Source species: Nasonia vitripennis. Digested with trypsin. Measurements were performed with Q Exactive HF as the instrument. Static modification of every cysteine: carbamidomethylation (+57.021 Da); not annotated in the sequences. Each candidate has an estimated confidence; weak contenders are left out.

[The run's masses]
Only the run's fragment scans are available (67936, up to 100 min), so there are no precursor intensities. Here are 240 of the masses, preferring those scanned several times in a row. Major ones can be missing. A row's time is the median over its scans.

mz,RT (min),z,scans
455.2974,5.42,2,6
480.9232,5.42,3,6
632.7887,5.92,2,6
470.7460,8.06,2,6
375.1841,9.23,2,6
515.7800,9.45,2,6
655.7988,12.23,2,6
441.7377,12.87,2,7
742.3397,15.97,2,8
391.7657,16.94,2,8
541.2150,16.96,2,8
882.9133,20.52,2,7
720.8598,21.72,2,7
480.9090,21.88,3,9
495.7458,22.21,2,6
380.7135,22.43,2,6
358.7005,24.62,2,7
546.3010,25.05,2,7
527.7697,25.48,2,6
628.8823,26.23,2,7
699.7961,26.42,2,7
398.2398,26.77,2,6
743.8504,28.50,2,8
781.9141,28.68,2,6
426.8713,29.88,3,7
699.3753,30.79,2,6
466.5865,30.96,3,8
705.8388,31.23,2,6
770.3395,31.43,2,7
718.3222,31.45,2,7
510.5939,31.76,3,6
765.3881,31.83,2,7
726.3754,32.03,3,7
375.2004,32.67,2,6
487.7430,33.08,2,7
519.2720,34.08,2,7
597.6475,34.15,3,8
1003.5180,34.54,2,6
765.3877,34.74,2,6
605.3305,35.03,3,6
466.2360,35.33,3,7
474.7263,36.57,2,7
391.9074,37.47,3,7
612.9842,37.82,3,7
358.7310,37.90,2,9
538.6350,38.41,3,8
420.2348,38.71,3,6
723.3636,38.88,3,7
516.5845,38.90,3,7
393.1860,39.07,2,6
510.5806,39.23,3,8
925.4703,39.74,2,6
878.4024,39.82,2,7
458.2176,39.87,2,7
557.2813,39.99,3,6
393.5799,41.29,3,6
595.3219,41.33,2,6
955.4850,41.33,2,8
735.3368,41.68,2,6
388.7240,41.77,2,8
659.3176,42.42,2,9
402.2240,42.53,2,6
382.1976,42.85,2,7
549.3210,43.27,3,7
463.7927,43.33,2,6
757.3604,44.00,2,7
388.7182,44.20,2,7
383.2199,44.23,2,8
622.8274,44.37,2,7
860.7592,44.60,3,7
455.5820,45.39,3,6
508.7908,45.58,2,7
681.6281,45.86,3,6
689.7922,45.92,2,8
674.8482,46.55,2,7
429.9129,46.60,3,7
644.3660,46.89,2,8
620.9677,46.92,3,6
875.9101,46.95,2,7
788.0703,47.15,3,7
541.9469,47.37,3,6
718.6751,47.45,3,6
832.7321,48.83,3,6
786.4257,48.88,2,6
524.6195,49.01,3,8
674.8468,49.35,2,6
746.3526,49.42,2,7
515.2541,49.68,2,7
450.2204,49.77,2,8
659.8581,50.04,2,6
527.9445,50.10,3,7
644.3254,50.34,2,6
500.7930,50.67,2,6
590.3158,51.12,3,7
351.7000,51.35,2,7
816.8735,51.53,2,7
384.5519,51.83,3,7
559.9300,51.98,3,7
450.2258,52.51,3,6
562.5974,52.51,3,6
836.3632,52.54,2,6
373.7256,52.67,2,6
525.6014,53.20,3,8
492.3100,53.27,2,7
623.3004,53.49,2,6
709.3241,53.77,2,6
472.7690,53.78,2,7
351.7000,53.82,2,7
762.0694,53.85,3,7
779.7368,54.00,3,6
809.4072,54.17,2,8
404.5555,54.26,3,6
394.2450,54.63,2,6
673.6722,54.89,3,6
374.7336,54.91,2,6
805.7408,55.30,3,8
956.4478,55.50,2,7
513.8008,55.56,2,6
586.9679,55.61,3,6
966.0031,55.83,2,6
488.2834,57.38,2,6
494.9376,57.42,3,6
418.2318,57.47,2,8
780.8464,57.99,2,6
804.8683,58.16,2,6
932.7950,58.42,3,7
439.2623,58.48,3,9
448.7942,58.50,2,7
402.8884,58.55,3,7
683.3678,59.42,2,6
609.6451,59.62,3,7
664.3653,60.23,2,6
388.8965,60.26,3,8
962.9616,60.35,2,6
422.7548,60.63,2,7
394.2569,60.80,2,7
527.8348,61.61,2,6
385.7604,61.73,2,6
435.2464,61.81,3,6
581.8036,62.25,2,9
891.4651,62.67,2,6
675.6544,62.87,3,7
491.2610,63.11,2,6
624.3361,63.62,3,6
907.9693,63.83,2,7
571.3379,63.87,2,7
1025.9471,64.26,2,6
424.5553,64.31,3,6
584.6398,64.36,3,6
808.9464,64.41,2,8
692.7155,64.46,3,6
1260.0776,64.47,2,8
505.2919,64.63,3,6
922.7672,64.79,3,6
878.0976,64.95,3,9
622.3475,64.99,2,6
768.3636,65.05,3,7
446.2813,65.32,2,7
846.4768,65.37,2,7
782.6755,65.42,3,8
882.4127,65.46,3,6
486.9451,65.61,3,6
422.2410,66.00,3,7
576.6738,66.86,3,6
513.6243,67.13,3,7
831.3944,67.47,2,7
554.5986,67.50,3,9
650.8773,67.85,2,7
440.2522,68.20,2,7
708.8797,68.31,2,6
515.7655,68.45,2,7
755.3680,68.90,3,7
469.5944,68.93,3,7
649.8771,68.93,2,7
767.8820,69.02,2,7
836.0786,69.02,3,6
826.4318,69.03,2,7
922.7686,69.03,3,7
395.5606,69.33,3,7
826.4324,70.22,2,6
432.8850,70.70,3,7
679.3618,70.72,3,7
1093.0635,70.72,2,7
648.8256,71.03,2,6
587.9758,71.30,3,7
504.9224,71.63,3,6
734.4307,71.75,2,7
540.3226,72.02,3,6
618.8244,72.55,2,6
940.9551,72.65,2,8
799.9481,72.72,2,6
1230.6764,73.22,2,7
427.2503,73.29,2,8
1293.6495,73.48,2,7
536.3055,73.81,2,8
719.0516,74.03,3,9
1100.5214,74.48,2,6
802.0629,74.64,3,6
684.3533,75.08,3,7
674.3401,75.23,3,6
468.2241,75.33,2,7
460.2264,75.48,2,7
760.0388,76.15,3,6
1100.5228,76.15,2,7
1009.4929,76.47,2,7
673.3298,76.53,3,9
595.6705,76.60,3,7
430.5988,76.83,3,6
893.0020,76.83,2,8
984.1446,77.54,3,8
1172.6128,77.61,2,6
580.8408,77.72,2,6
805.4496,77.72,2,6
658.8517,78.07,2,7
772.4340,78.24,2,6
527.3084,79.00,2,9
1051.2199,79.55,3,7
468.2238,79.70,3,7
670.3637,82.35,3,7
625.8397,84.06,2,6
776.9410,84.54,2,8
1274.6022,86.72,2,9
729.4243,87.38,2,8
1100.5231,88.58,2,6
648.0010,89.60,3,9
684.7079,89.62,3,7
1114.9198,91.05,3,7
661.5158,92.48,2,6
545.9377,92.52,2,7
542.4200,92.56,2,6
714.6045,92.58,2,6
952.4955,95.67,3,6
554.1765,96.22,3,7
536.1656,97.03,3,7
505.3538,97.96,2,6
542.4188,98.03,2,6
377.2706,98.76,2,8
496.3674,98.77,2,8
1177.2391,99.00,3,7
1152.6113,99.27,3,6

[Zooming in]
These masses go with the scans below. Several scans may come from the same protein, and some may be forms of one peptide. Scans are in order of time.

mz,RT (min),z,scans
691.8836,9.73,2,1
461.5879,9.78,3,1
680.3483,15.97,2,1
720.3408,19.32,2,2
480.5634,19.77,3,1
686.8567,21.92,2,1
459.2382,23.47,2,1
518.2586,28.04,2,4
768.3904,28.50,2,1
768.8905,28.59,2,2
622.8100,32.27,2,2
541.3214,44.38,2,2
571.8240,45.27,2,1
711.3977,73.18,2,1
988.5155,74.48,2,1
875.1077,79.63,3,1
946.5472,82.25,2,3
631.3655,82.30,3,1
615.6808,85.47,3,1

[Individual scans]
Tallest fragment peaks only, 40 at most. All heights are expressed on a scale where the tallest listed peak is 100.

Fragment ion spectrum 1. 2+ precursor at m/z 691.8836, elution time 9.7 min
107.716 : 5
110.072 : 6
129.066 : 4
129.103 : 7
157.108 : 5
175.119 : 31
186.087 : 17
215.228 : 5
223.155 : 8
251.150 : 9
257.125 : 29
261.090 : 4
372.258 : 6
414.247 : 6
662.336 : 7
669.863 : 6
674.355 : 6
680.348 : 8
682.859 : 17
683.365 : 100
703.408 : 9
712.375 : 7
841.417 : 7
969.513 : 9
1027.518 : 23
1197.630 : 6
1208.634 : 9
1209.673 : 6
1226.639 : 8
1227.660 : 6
Ion assignments:
110.072  imm H
157.108  y1-H2O
175.119  y1
414.247  b3
662.336  b5-H2O
680.348  b5
683.365  precursor-NH3++
703.408  y6
969.513  y8
1208.634  b10
1226.639  y10
ID: RKEHELQSTVR
ID confidence: probable
Source protein: Band 7 domain-containing protein (A0A7M7H8W5)
Another precursor seems to contribute: GQAVSVEAGDKHGK/2 at m/z 691.85, with b2 186.087, b3 257.125, y7 712.375, y8 841.417, y10 1027.518

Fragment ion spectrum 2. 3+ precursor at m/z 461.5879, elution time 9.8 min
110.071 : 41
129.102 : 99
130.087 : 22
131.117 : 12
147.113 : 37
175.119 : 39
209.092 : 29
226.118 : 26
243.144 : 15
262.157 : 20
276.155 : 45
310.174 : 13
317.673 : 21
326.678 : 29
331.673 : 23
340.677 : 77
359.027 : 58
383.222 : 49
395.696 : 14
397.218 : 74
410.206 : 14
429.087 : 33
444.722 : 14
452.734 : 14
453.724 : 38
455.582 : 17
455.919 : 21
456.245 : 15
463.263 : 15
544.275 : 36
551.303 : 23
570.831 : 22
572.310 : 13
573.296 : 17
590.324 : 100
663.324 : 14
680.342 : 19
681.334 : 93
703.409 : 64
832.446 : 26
The same neutral mass as scan 1, at another charge and at about the same time. Recurring here: that scan's b5, y1 and y6.
Ion assignments:
110.071  imm H
175.119  y1
276.155  b4++
331.673  b5-H2O++
340.677  b5++
397.218  b6++
452.734  b7-NH3++
455.582  precursor-H2O+++
455.919  precursor-H2O+++ 13C
551.303  b4
572.310  y5-H2O
573.296  y5-NH3
590.324  y5
663.324  b5-NH3
680.342  b5
703.409  y6
832.446  y7
ID: RKEHELQSTVR
ID confidence: probable
Source protein: Band 7 domain-containing protein (A0A7M7H8W5)

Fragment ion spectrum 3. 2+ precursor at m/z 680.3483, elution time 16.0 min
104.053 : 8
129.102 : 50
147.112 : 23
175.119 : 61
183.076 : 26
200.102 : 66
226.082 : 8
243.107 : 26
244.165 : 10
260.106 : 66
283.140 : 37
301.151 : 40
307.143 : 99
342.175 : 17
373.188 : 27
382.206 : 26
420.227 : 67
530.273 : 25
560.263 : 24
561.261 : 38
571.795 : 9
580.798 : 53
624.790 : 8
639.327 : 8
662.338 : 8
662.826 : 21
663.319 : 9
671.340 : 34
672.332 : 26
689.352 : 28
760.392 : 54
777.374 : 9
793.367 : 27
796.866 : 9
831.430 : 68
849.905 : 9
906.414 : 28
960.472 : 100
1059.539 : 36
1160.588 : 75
Ion assignments:
175.119  y1
183.076  b2-NH3
200.102  b2
283.140  b3-H2O
301.151  b3
382.206  b4-H2O
530.273  y10++
561.261  y5
571.795  y11-H2O++
580.798  y11++
671.340  b7
672.332  y6-NH3
689.352  y6
760.392  y7
831.430  y8
960.472  y9
1059.539  y10
1160.588  y11
ID: AQTVEAAKAEADR
ID confidence: confident
Source protein: Band 7 domain-containing protein (A0A7M7H8W5)

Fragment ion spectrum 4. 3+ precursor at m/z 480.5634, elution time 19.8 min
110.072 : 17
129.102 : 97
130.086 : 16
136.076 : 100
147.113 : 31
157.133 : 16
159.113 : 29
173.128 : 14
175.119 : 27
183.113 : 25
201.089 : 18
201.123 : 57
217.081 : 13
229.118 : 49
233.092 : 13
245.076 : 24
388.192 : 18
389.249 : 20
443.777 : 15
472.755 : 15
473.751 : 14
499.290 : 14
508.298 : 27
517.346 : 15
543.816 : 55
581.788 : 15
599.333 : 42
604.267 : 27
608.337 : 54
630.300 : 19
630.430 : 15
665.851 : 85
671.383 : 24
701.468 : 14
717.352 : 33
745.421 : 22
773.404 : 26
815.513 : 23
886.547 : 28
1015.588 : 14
Ion assignments:
136.076  imm Y
175.119  y1
388.192  y10+++
473.751  y8++
581.788  y10++
604.267  y5
630.300  y11-NH3++
717.352  y6
ID: YNTDTKIEDNAR
ID confidence: probable
Source protein: Band 7 domain-containing protein (A0A7M7H8W5)

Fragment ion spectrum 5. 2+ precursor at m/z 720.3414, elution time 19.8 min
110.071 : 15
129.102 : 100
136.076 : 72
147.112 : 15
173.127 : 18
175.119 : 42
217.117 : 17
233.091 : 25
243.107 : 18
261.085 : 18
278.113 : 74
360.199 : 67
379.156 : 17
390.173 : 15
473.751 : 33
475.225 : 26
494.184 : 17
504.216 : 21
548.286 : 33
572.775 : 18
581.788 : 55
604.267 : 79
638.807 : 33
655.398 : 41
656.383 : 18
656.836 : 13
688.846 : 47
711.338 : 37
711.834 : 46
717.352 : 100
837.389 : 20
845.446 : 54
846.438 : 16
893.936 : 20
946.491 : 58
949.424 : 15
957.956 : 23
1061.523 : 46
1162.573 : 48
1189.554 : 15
The same neutral mass as scan 4, at another charge and at about the same time. Recurring here: that scan's y1, y5, y6, y8++ and y10++.
Ion assignments:
136.076  imm Y
175.119  y1
261.085  b2-NH3
278.113  b2
360.199  y3
379.156  b3
473.751  y8++
475.225  y4
494.184  b4
581.788  y10++
604.267  y5
638.807  y11++
711.338  precursor-H2O++
711.834  precursor-NH3++
717.352  y6
845.446  y7
946.491  y8
1061.523  y9
1162.573  y10
ID: YNTDTKIEDNAR
ID confidence: confident
Source protein: Band 7 domain-containing protein (A0A7M7H8W5)

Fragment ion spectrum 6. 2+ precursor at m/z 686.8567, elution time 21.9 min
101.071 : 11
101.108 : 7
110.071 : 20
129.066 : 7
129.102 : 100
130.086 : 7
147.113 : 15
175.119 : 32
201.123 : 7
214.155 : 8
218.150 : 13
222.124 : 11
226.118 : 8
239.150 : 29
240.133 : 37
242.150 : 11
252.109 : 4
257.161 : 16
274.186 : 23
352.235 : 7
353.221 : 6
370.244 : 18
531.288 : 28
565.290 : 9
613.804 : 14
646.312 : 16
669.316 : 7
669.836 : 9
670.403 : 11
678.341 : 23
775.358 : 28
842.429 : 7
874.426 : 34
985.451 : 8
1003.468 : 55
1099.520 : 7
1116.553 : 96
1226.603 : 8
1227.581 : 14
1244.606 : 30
Ion assignments:
101.071  imm Q
101.108  a1
175.119  y1
214.155  internal-QI-CO
239.150  b2-H2O
240.133  b2-NH3
242.150  internal-QI
257.161  b2
274.186  y2
352.235  b3-H2O
353.221  b3-NH3
370.244  b3
531.288  y4
613.804  y10-H2O++
646.312  y5
678.341  precursor-NH3++
775.358  y6
842.429  b7
874.426  y7
985.451  y8-H2O
1003.468  y8
1099.520  b9
1116.553  y9
1226.603  y10-H2O
1227.581  y10-NH3
1244.606  y10
ID: KQIEVEDQEVR
ID confidence: confident
Source protein: Band 7 domain-containing protein (A0A7M7H8W5)

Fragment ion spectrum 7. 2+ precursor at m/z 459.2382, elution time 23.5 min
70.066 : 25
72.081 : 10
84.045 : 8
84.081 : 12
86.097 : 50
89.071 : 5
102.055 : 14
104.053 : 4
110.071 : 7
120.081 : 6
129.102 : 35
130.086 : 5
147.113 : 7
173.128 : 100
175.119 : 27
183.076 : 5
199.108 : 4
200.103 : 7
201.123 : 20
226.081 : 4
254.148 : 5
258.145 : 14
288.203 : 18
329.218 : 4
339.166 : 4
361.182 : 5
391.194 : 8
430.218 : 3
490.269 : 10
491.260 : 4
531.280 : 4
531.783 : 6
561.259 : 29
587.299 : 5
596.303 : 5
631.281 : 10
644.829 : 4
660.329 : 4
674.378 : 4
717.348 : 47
Ion assignments:
72.081  imm V
84.045  imm E-H2O
86.097  imm L/I
102.055  imm E
173.128  a2
175.119  y1
201.123  b2
258.145  b3
361.182  y3
561.259  y5
660.329  y6
717.348  y7
ID: SIGVAEADR
ID confidence: confident
Source protein: Band 7 domain-containing protein (A0A7M7H8W5)

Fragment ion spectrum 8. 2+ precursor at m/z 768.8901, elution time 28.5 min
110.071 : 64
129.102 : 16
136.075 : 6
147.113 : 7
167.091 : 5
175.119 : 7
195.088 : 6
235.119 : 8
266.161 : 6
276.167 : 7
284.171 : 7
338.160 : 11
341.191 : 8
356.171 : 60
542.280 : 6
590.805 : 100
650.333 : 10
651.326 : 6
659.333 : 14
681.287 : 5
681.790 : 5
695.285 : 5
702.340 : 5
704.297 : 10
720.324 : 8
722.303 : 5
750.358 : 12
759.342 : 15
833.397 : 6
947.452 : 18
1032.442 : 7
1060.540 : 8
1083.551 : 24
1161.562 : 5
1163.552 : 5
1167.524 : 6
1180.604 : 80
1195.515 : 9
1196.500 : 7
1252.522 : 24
Ion assignments:
110.071  imm H
175.119  y1
235.119  internal-HP
338.160  b3-H2O
356.171  b3
542.280  y10++
590.805  y11++
650.333  y12-H2O++
659.333  y12++
1083.551  y10
1180.604  y11
ID: FAHPPANVEVQNGR selected as M+1
ID confidence: probable
Source protein: C3H1-type domain-containing protein (A0A7M7Q216)

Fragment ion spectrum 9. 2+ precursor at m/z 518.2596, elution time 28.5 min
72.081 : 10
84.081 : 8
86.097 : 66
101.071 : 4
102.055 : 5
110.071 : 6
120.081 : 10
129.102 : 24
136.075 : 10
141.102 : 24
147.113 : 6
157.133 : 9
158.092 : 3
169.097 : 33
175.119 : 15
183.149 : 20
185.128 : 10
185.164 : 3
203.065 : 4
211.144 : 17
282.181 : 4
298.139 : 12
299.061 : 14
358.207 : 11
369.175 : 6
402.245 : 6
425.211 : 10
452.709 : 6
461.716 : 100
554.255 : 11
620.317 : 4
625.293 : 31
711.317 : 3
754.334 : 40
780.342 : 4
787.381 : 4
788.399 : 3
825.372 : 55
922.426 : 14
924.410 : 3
Ion assignments:
86.097  imm L/I
102.055  imm E
136.075  imm Y
141.102  internal-PA-CO
158.092  y1-NH3
169.097  internal-PA
175.119  y1
183.149  a2
211.144  b2
282.181  b3
298.139  internal-PAE
369.175  internal-PAEA
425.211  y3
452.709  y8-H2O++
461.716  y8++
554.255  y4
625.293  y5
754.334  y6
825.372  y7
922.426  y8
ID: LPAEAESYR
ID confidence: confident
Source protein: Band 7 domain-containing protein (A0A7M7H8W5)

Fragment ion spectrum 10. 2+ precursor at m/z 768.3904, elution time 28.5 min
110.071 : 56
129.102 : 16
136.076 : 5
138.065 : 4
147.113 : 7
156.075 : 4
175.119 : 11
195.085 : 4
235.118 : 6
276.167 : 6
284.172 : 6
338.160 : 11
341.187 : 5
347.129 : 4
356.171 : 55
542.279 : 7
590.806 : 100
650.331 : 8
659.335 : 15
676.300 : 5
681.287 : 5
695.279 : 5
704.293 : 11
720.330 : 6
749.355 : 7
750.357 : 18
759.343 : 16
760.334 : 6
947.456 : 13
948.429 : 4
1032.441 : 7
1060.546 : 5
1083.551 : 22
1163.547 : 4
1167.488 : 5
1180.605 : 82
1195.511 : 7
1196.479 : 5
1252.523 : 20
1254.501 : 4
Ion assignments:
110.071  imm H
175.119  y1
235.118  internal-HP
338.160  b3-H2O
356.171  b3
542.279  y10++
590.806  y11++
650.331  y12-H2O++
659.335  y12++
1083.551  y10
1180.605  y11
ID: FAHPPANVEVQNGR
ID confidence: probable
Source protein: C3H1-type domain-containing protein (A0A7M7Q216)

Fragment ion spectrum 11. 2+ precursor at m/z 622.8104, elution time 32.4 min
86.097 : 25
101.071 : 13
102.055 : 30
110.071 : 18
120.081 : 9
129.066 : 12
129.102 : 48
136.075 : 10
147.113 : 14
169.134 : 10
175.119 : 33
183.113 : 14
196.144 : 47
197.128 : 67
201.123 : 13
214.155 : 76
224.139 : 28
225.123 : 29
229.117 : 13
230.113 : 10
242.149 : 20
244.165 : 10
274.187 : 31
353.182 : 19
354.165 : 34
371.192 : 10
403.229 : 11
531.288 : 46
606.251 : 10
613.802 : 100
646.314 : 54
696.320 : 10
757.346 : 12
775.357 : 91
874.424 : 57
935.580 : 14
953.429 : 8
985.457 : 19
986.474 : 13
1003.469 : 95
Against scan 6, the neutral mass is about 128.09 Da lighter. The peaks in common include that scan's y1, y2, y4, y5, y6, y7 and y8. Moved by the same mass: that scan's b3 to 242.149 (b2 here).
Ion assignments:
86.097  imm L/I
101.071  a1
102.055  imm E
175.119  y1
201.123  internal-EV-CO
214.155  a2
224.139  b2-H2O
225.123  b2-NH3
229.117  internal-EV
242.149  b2
274.187  y2
353.182  b3-H2O
354.165  b3-NH3
371.192  b3
403.229  y3
531.288  y4
613.802  precursor-H2O++
646.314  y5
696.320  b6-H2O
757.346  y6-H2O
775.357  y6
874.424  y7
953.429  b8-H2O
985.457  y8-H2O
1003.469  y8
ID: QIEVEDQEVR
ID confidence: confident
Source protein: Band 7 domain-containing protein (A0A7M7H8W5)

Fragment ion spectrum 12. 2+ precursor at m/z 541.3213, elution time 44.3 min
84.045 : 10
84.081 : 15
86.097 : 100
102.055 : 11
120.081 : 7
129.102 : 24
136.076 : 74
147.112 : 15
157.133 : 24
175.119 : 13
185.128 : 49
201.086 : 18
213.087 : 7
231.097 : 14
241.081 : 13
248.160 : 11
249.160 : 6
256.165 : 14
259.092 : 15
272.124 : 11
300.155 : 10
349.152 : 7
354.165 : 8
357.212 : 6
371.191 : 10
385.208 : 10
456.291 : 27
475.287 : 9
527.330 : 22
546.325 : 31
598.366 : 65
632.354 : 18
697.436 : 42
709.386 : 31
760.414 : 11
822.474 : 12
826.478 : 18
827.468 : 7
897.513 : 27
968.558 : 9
Ion assignments:
84.045  imm E-H2O
86.097  imm L/I
102.055  imm E
157.133  a2
175.119  y1
185.128  b2
201.086  internal-AE
256.165  b3
272.124  internal-AAE
300.155  internal-AEV
357.212  a4
371.191  internal-AAEV
385.208  b4
456.291  y4
527.330  y5
598.366  y6
697.436  y7
826.478  y8
897.513  y9
968.558  y10
ID: IAAEVAAPLAR
ID confidence: confident
Source protein: Band 7 domain-containing protein (A0A7M7H8W5)
Another precursor seems to contribute: EELYANLTK/2 at m/z 540.78, with y1 147.112, y2 248.160, b2 259.092, y4 475.287, y5 546.325, y6 709.386, y7 822.474

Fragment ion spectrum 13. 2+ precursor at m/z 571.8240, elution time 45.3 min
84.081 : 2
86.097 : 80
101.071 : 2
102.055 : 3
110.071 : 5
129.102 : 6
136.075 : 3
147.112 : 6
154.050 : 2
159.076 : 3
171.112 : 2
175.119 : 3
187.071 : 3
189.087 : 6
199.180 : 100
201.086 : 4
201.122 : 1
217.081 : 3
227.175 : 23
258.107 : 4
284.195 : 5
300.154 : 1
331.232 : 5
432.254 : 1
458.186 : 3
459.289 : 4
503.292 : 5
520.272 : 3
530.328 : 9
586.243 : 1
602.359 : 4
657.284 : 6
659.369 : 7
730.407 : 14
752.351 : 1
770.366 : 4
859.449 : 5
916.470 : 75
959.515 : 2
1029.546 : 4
Ion assignments:
84.081  imm K-NH3
86.097  imm L/I
101.071  imm Q
102.055  imm E
129.102  y1-H2O
147.112  y1
159.076  internal-GE-CO
171.112  internal-IG
187.071  internal-GE
199.180  a2
201.086  internal-EA
227.175  b2
258.107  internal-GEA
284.195  b3
300.154  internal-IGE
331.232  y3
459.289  y4
530.328  y5
659.369  y6
730.407  y7
859.449  y8
916.470  y9
1029.546  y10
ID: LIGEAEAQALK
ID confidence: confident
Source protein: Band 7 domain-containing protein (A0A7M7H8W5)

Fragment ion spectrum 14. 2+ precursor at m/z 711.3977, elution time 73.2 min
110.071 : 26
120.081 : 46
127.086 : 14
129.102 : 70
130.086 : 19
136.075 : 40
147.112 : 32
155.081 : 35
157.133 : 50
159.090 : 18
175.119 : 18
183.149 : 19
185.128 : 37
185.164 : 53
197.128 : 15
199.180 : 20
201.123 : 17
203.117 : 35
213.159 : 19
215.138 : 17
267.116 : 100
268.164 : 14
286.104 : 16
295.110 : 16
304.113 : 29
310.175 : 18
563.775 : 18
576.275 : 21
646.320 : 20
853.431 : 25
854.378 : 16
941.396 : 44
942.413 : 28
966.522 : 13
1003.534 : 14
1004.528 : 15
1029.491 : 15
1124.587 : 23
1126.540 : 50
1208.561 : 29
Ion assignments:
129.102  y1-H2O
130.086  y1-NH3
136.075  imm Y
147.112  y1
157.133  a2
185.128  b2
310.175  y2
853.431  y7
966.522  y8
1124.587  y10
ID: AILGTLSVEEVYK
ID confidence: confident
Source protein: Band 7 domain-containing protein (A0A7M7H8W5)

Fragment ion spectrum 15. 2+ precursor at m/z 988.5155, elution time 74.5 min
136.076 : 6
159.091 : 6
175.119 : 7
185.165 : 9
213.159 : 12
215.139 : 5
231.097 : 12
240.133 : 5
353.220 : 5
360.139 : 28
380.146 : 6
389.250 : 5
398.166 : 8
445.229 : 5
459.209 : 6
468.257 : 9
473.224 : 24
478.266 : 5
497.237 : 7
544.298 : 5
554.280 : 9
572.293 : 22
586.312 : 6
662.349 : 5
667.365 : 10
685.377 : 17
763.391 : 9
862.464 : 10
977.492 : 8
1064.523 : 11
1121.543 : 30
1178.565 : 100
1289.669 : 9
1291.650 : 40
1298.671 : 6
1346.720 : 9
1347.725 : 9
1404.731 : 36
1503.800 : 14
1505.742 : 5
Ion assignments:
175.119  y1
185.165  internal-IV-CO
213.159  internal-IV
215.139  internal-IT
231.097  b2
360.139  b3
389.250  y3
445.229  a4
473.224  b4
544.298  a5
554.280  b5-H2O
572.293  b5
662.349  y6
667.365  b6-H2O
685.377  b6
763.391  y7
862.464  y8
977.492  y9
1064.523  y10
1121.543  y11
1178.565  y12
1291.650  y13
1404.731  y14
1503.800  y15
ID: TEEIVLLGGSDVTSGEITR
ID confidence: confident
Source protein: Band 7 domain-containing protein (A0A7M7H8W5)

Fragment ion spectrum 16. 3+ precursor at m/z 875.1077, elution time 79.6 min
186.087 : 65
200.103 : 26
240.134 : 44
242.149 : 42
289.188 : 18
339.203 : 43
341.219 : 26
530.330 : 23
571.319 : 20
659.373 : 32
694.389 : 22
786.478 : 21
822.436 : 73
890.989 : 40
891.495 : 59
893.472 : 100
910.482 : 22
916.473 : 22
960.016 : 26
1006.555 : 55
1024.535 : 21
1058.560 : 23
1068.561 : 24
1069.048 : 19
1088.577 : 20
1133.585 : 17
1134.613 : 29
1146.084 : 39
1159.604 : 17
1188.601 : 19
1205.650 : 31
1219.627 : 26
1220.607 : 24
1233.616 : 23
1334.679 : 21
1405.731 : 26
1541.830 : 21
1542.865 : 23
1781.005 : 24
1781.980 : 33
Ion assignments:
186.087  b2
200.103  internal-AQ
242.149  internal-QL
289.188  y3
530.330  y5
659.373  y6
822.436  y7
893.472  y8
910.482  y17++
960.016  y18++
1006.555  y9
1024.535  y19++
1088.577  y20++
1134.613  y10
1146.084  y21++
1205.650  y11
1219.627  y22++
1334.679  y12
1405.731  y13
ID: ANFDQEVNTAKAEAQLAYELQAAK
ID confidence: confident
Source protein: Band 7 domain-containing protein (A0A7M7H8W5)

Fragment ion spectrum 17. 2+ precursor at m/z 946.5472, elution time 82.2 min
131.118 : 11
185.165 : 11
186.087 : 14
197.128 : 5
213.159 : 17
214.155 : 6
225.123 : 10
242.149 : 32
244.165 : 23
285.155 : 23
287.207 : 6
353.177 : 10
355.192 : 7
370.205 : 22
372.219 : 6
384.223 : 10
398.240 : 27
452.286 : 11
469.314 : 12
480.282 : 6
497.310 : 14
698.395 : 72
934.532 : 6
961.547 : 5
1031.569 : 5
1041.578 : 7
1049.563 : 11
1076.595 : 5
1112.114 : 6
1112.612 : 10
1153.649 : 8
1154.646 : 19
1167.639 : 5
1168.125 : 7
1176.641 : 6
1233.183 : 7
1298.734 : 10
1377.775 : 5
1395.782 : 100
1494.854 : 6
Ion assignments:
185.165  a2
186.087  internal-GQ
197.128  internal-VP
213.159  b2
285.155  internal-VGQ
370.205  internal-AVQA
384.223  internal-VGQV
398.240  b4
469.314  a5
480.282  b5-NH3
497.310  b5
698.395  y14++
1031.569  y10
1298.734  y13
1377.775  y14-H2O
1395.782  y14
1494.854  y15
ID: LVGQVPPAVQALTGVDLSK
ID confidence: probable
Source protein: Band 7 domain-containing protein (A0A7M7H8W5)

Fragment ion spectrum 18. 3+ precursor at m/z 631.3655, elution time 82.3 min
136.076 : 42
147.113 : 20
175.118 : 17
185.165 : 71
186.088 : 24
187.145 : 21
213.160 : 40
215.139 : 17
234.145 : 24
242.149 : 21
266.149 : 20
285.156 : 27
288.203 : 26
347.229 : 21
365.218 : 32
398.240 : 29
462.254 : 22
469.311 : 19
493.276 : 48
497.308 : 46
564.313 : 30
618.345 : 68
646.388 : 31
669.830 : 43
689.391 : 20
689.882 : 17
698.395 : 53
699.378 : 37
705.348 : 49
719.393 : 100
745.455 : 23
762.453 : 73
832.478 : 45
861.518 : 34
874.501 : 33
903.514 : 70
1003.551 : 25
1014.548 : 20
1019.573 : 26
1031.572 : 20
The same neutral mass as scan 17, in a different charge state and at about the same time. Shared peaks include scan 17's b2, b4, b5, y10 and y14++.
Ion assignments:
147.113  y1
185.165  a2
186.088  internal-GQ
187.145  internal-LT-CO
213.160  b2
215.139  internal-LT
234.145  y2
266.149  internal-PPA
285.156  internal-VGQ
347.229  y3
365.218  internal-VPPA
398.240  b4
462.254  y4
469.311  a5
493.276  internal-PPAVQ
497.308  b5
564.313  internal-PPAVQA
618.345  y6
689.391  y14-H2O++
689.882  y14-NH3++
698.395  y14++
719.393  y7
762.453  b8
832.478  y8
861.518  b9
903.514  y9
1014.548  y10-NH3
1031.572  y10
ID: LVGQVPPAVQALTGVDLSK
ID confidence: confident
Source protein: Band 7 domain-containing protein (A0A7M7H8W5)

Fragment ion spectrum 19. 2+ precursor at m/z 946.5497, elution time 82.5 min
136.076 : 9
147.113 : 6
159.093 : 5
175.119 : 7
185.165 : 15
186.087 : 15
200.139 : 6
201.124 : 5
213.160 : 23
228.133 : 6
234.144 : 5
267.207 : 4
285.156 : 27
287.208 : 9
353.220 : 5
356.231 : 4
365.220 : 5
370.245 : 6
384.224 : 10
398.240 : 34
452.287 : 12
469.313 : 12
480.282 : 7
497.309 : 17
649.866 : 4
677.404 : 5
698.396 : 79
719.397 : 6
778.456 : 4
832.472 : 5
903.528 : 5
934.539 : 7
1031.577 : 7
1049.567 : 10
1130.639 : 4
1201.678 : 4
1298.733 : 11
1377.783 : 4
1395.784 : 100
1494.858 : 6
Same precursor as scan 17 and at about the same time. Recurring here: that scan's b2, b4, b5, y10, y13, y14, y14++ and y15.
Ion assignments:
147.113  y1
185.165  a2
186.087  internal-GQ
200.139  internal-QV-CO
201.124  internal-LS
213.160  b2
228.133  internal-QV
234.144  y2
285.156  internal-VGQ
365.220  internal-VPPA
370.245  a4
384.224  internal-VGQV
398.240  b4
469.313  a5
480.282  b5-NH3
497.309  b5
649.866  y13++
698.396  y14++
719.397  y7
832.472  y8
1031.577  y10
1130.639  y11
1201.678  y12
1298.733  y13
1377.783  y14-H2O
1395.784  y14
1494.858  y15
ID: LVGQVPPAVQALTGVDLSK
ID confidence: confident
Source protein: Band 7 domain-containing protein (A0A7M7H8W5)

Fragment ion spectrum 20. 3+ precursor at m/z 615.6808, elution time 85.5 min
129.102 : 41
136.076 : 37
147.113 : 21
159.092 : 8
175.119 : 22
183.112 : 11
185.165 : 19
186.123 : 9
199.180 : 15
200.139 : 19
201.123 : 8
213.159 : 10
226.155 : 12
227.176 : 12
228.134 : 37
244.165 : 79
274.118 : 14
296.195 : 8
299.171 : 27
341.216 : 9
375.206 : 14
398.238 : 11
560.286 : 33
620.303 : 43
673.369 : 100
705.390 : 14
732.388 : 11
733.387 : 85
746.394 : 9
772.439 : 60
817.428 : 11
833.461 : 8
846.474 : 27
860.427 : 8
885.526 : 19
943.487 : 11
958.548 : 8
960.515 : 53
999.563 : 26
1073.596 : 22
Ion assignments:
129.102  y1-H2O
136.076  imm Y
147.113  y1
185.165  internal-LV-CO
199.180  internal-IL-CO
200.139  internal-LN-CO
213.159  internal-LV
226.155  y2-H2O
227.176  internal-IL
228.134  internal-LN
244.165  y2
299.171  internal-LNA
341.216  internal-ILN
375.206  y3
398.238  internal-VLNA
560.286  y5
620.303  b6
673.369  y6
705.390  a7
733.387  b7
772.439  y7
846.474  b8
885.526  y8
943.487  b9-NH3
960.515  b9
999.563  y9
1073.596  b10
ID: KYGEAAILNLVLNAMPK
ID confidence: confident
Source protein: Band 7 domain-containing protein (A0A7M7H8W5)

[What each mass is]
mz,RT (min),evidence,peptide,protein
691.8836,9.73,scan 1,RKEHELQSTVR,Band 7 domain-containing protein (A0A7M7H8W5)
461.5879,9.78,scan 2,RKEHELQSTVR,Band 7 domain-containing protein (A0A7M7H8W5)
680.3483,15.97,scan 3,AQTVEAAKAEADR,Band 7 domain-containing protein (A0A7M7H8W5)
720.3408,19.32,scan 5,YNTDTKIEDNAR,Band 7 domain-containing protein (A0A7M7H8W5)
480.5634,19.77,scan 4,YNTDTKIEDNAR,Band 7 domain-containing protein (A0A7M7H8W5)
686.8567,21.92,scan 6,KQIEVEDQEVR,Band 7 domain-containing protein (A0A7M7H8W5)
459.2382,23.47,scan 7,SIGVAEADR,Band 7 domain-containing protein (A0A7M7H8W5)
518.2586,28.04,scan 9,LPAEAESYR,Band 7 domain-containing protein (A0A7M7H8W5)
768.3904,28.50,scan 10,FAHPPANVEVQNGR,C3H1-type domain-containing protein (A0A7M7Q216)
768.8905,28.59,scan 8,FAHPPANVEVQNGR selected as M+1,C3H1-type domain-containing protein (A0A7M7Q216)
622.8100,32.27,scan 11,QIEVEDQEVR,Band 7 domain-containing protein (A0A7M7H8W5)
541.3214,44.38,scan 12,IAAEVAAPLAR,Band 7 domain-containing protein (A0A7M7H8W5)
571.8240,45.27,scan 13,LIGEAEAQALK,Band 7 domain-containing protein (A0A7M7H8W5)
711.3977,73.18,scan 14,AILGTLSVEEVYK,Band 7 domain-containing protein (A0A7M7H8W5)
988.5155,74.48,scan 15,TEEIVLLGGSDVTSGEITR,Band 7 domain-containing protein (A0A7M7H8W5)
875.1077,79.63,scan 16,ANFDQEVNTAKAEAQLAYELQAAK,Band 7 domain-containing protein (A0A7M7H8W5)
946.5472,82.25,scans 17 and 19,LVGQVPPAVQALTGVDLSK,Band 7 domain-containing protein (A0A7M7H8W5)
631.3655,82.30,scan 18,LVGQVPPAVQALTGVDLSK,Band 7 domain-containing protein (A0A7M7H8W5)
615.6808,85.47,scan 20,KYGEAAILNLVLNAMPK,Band 7 domain-containing protein (A0A7M7H8W5)

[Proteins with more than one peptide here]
- Scans 1, 2, 3, 4, 5, 6, 7, 9, 11, 12, 13, 14, 15, 16, 17, 18, 19 and 20: 14 peptides of Band 7 domain-containing protein (A0A7M7H8W5). These scans cover residues 113-125, 206-217, 224-247, 266-296, 306-318, 321-340 and 350-415 of its 424 residues.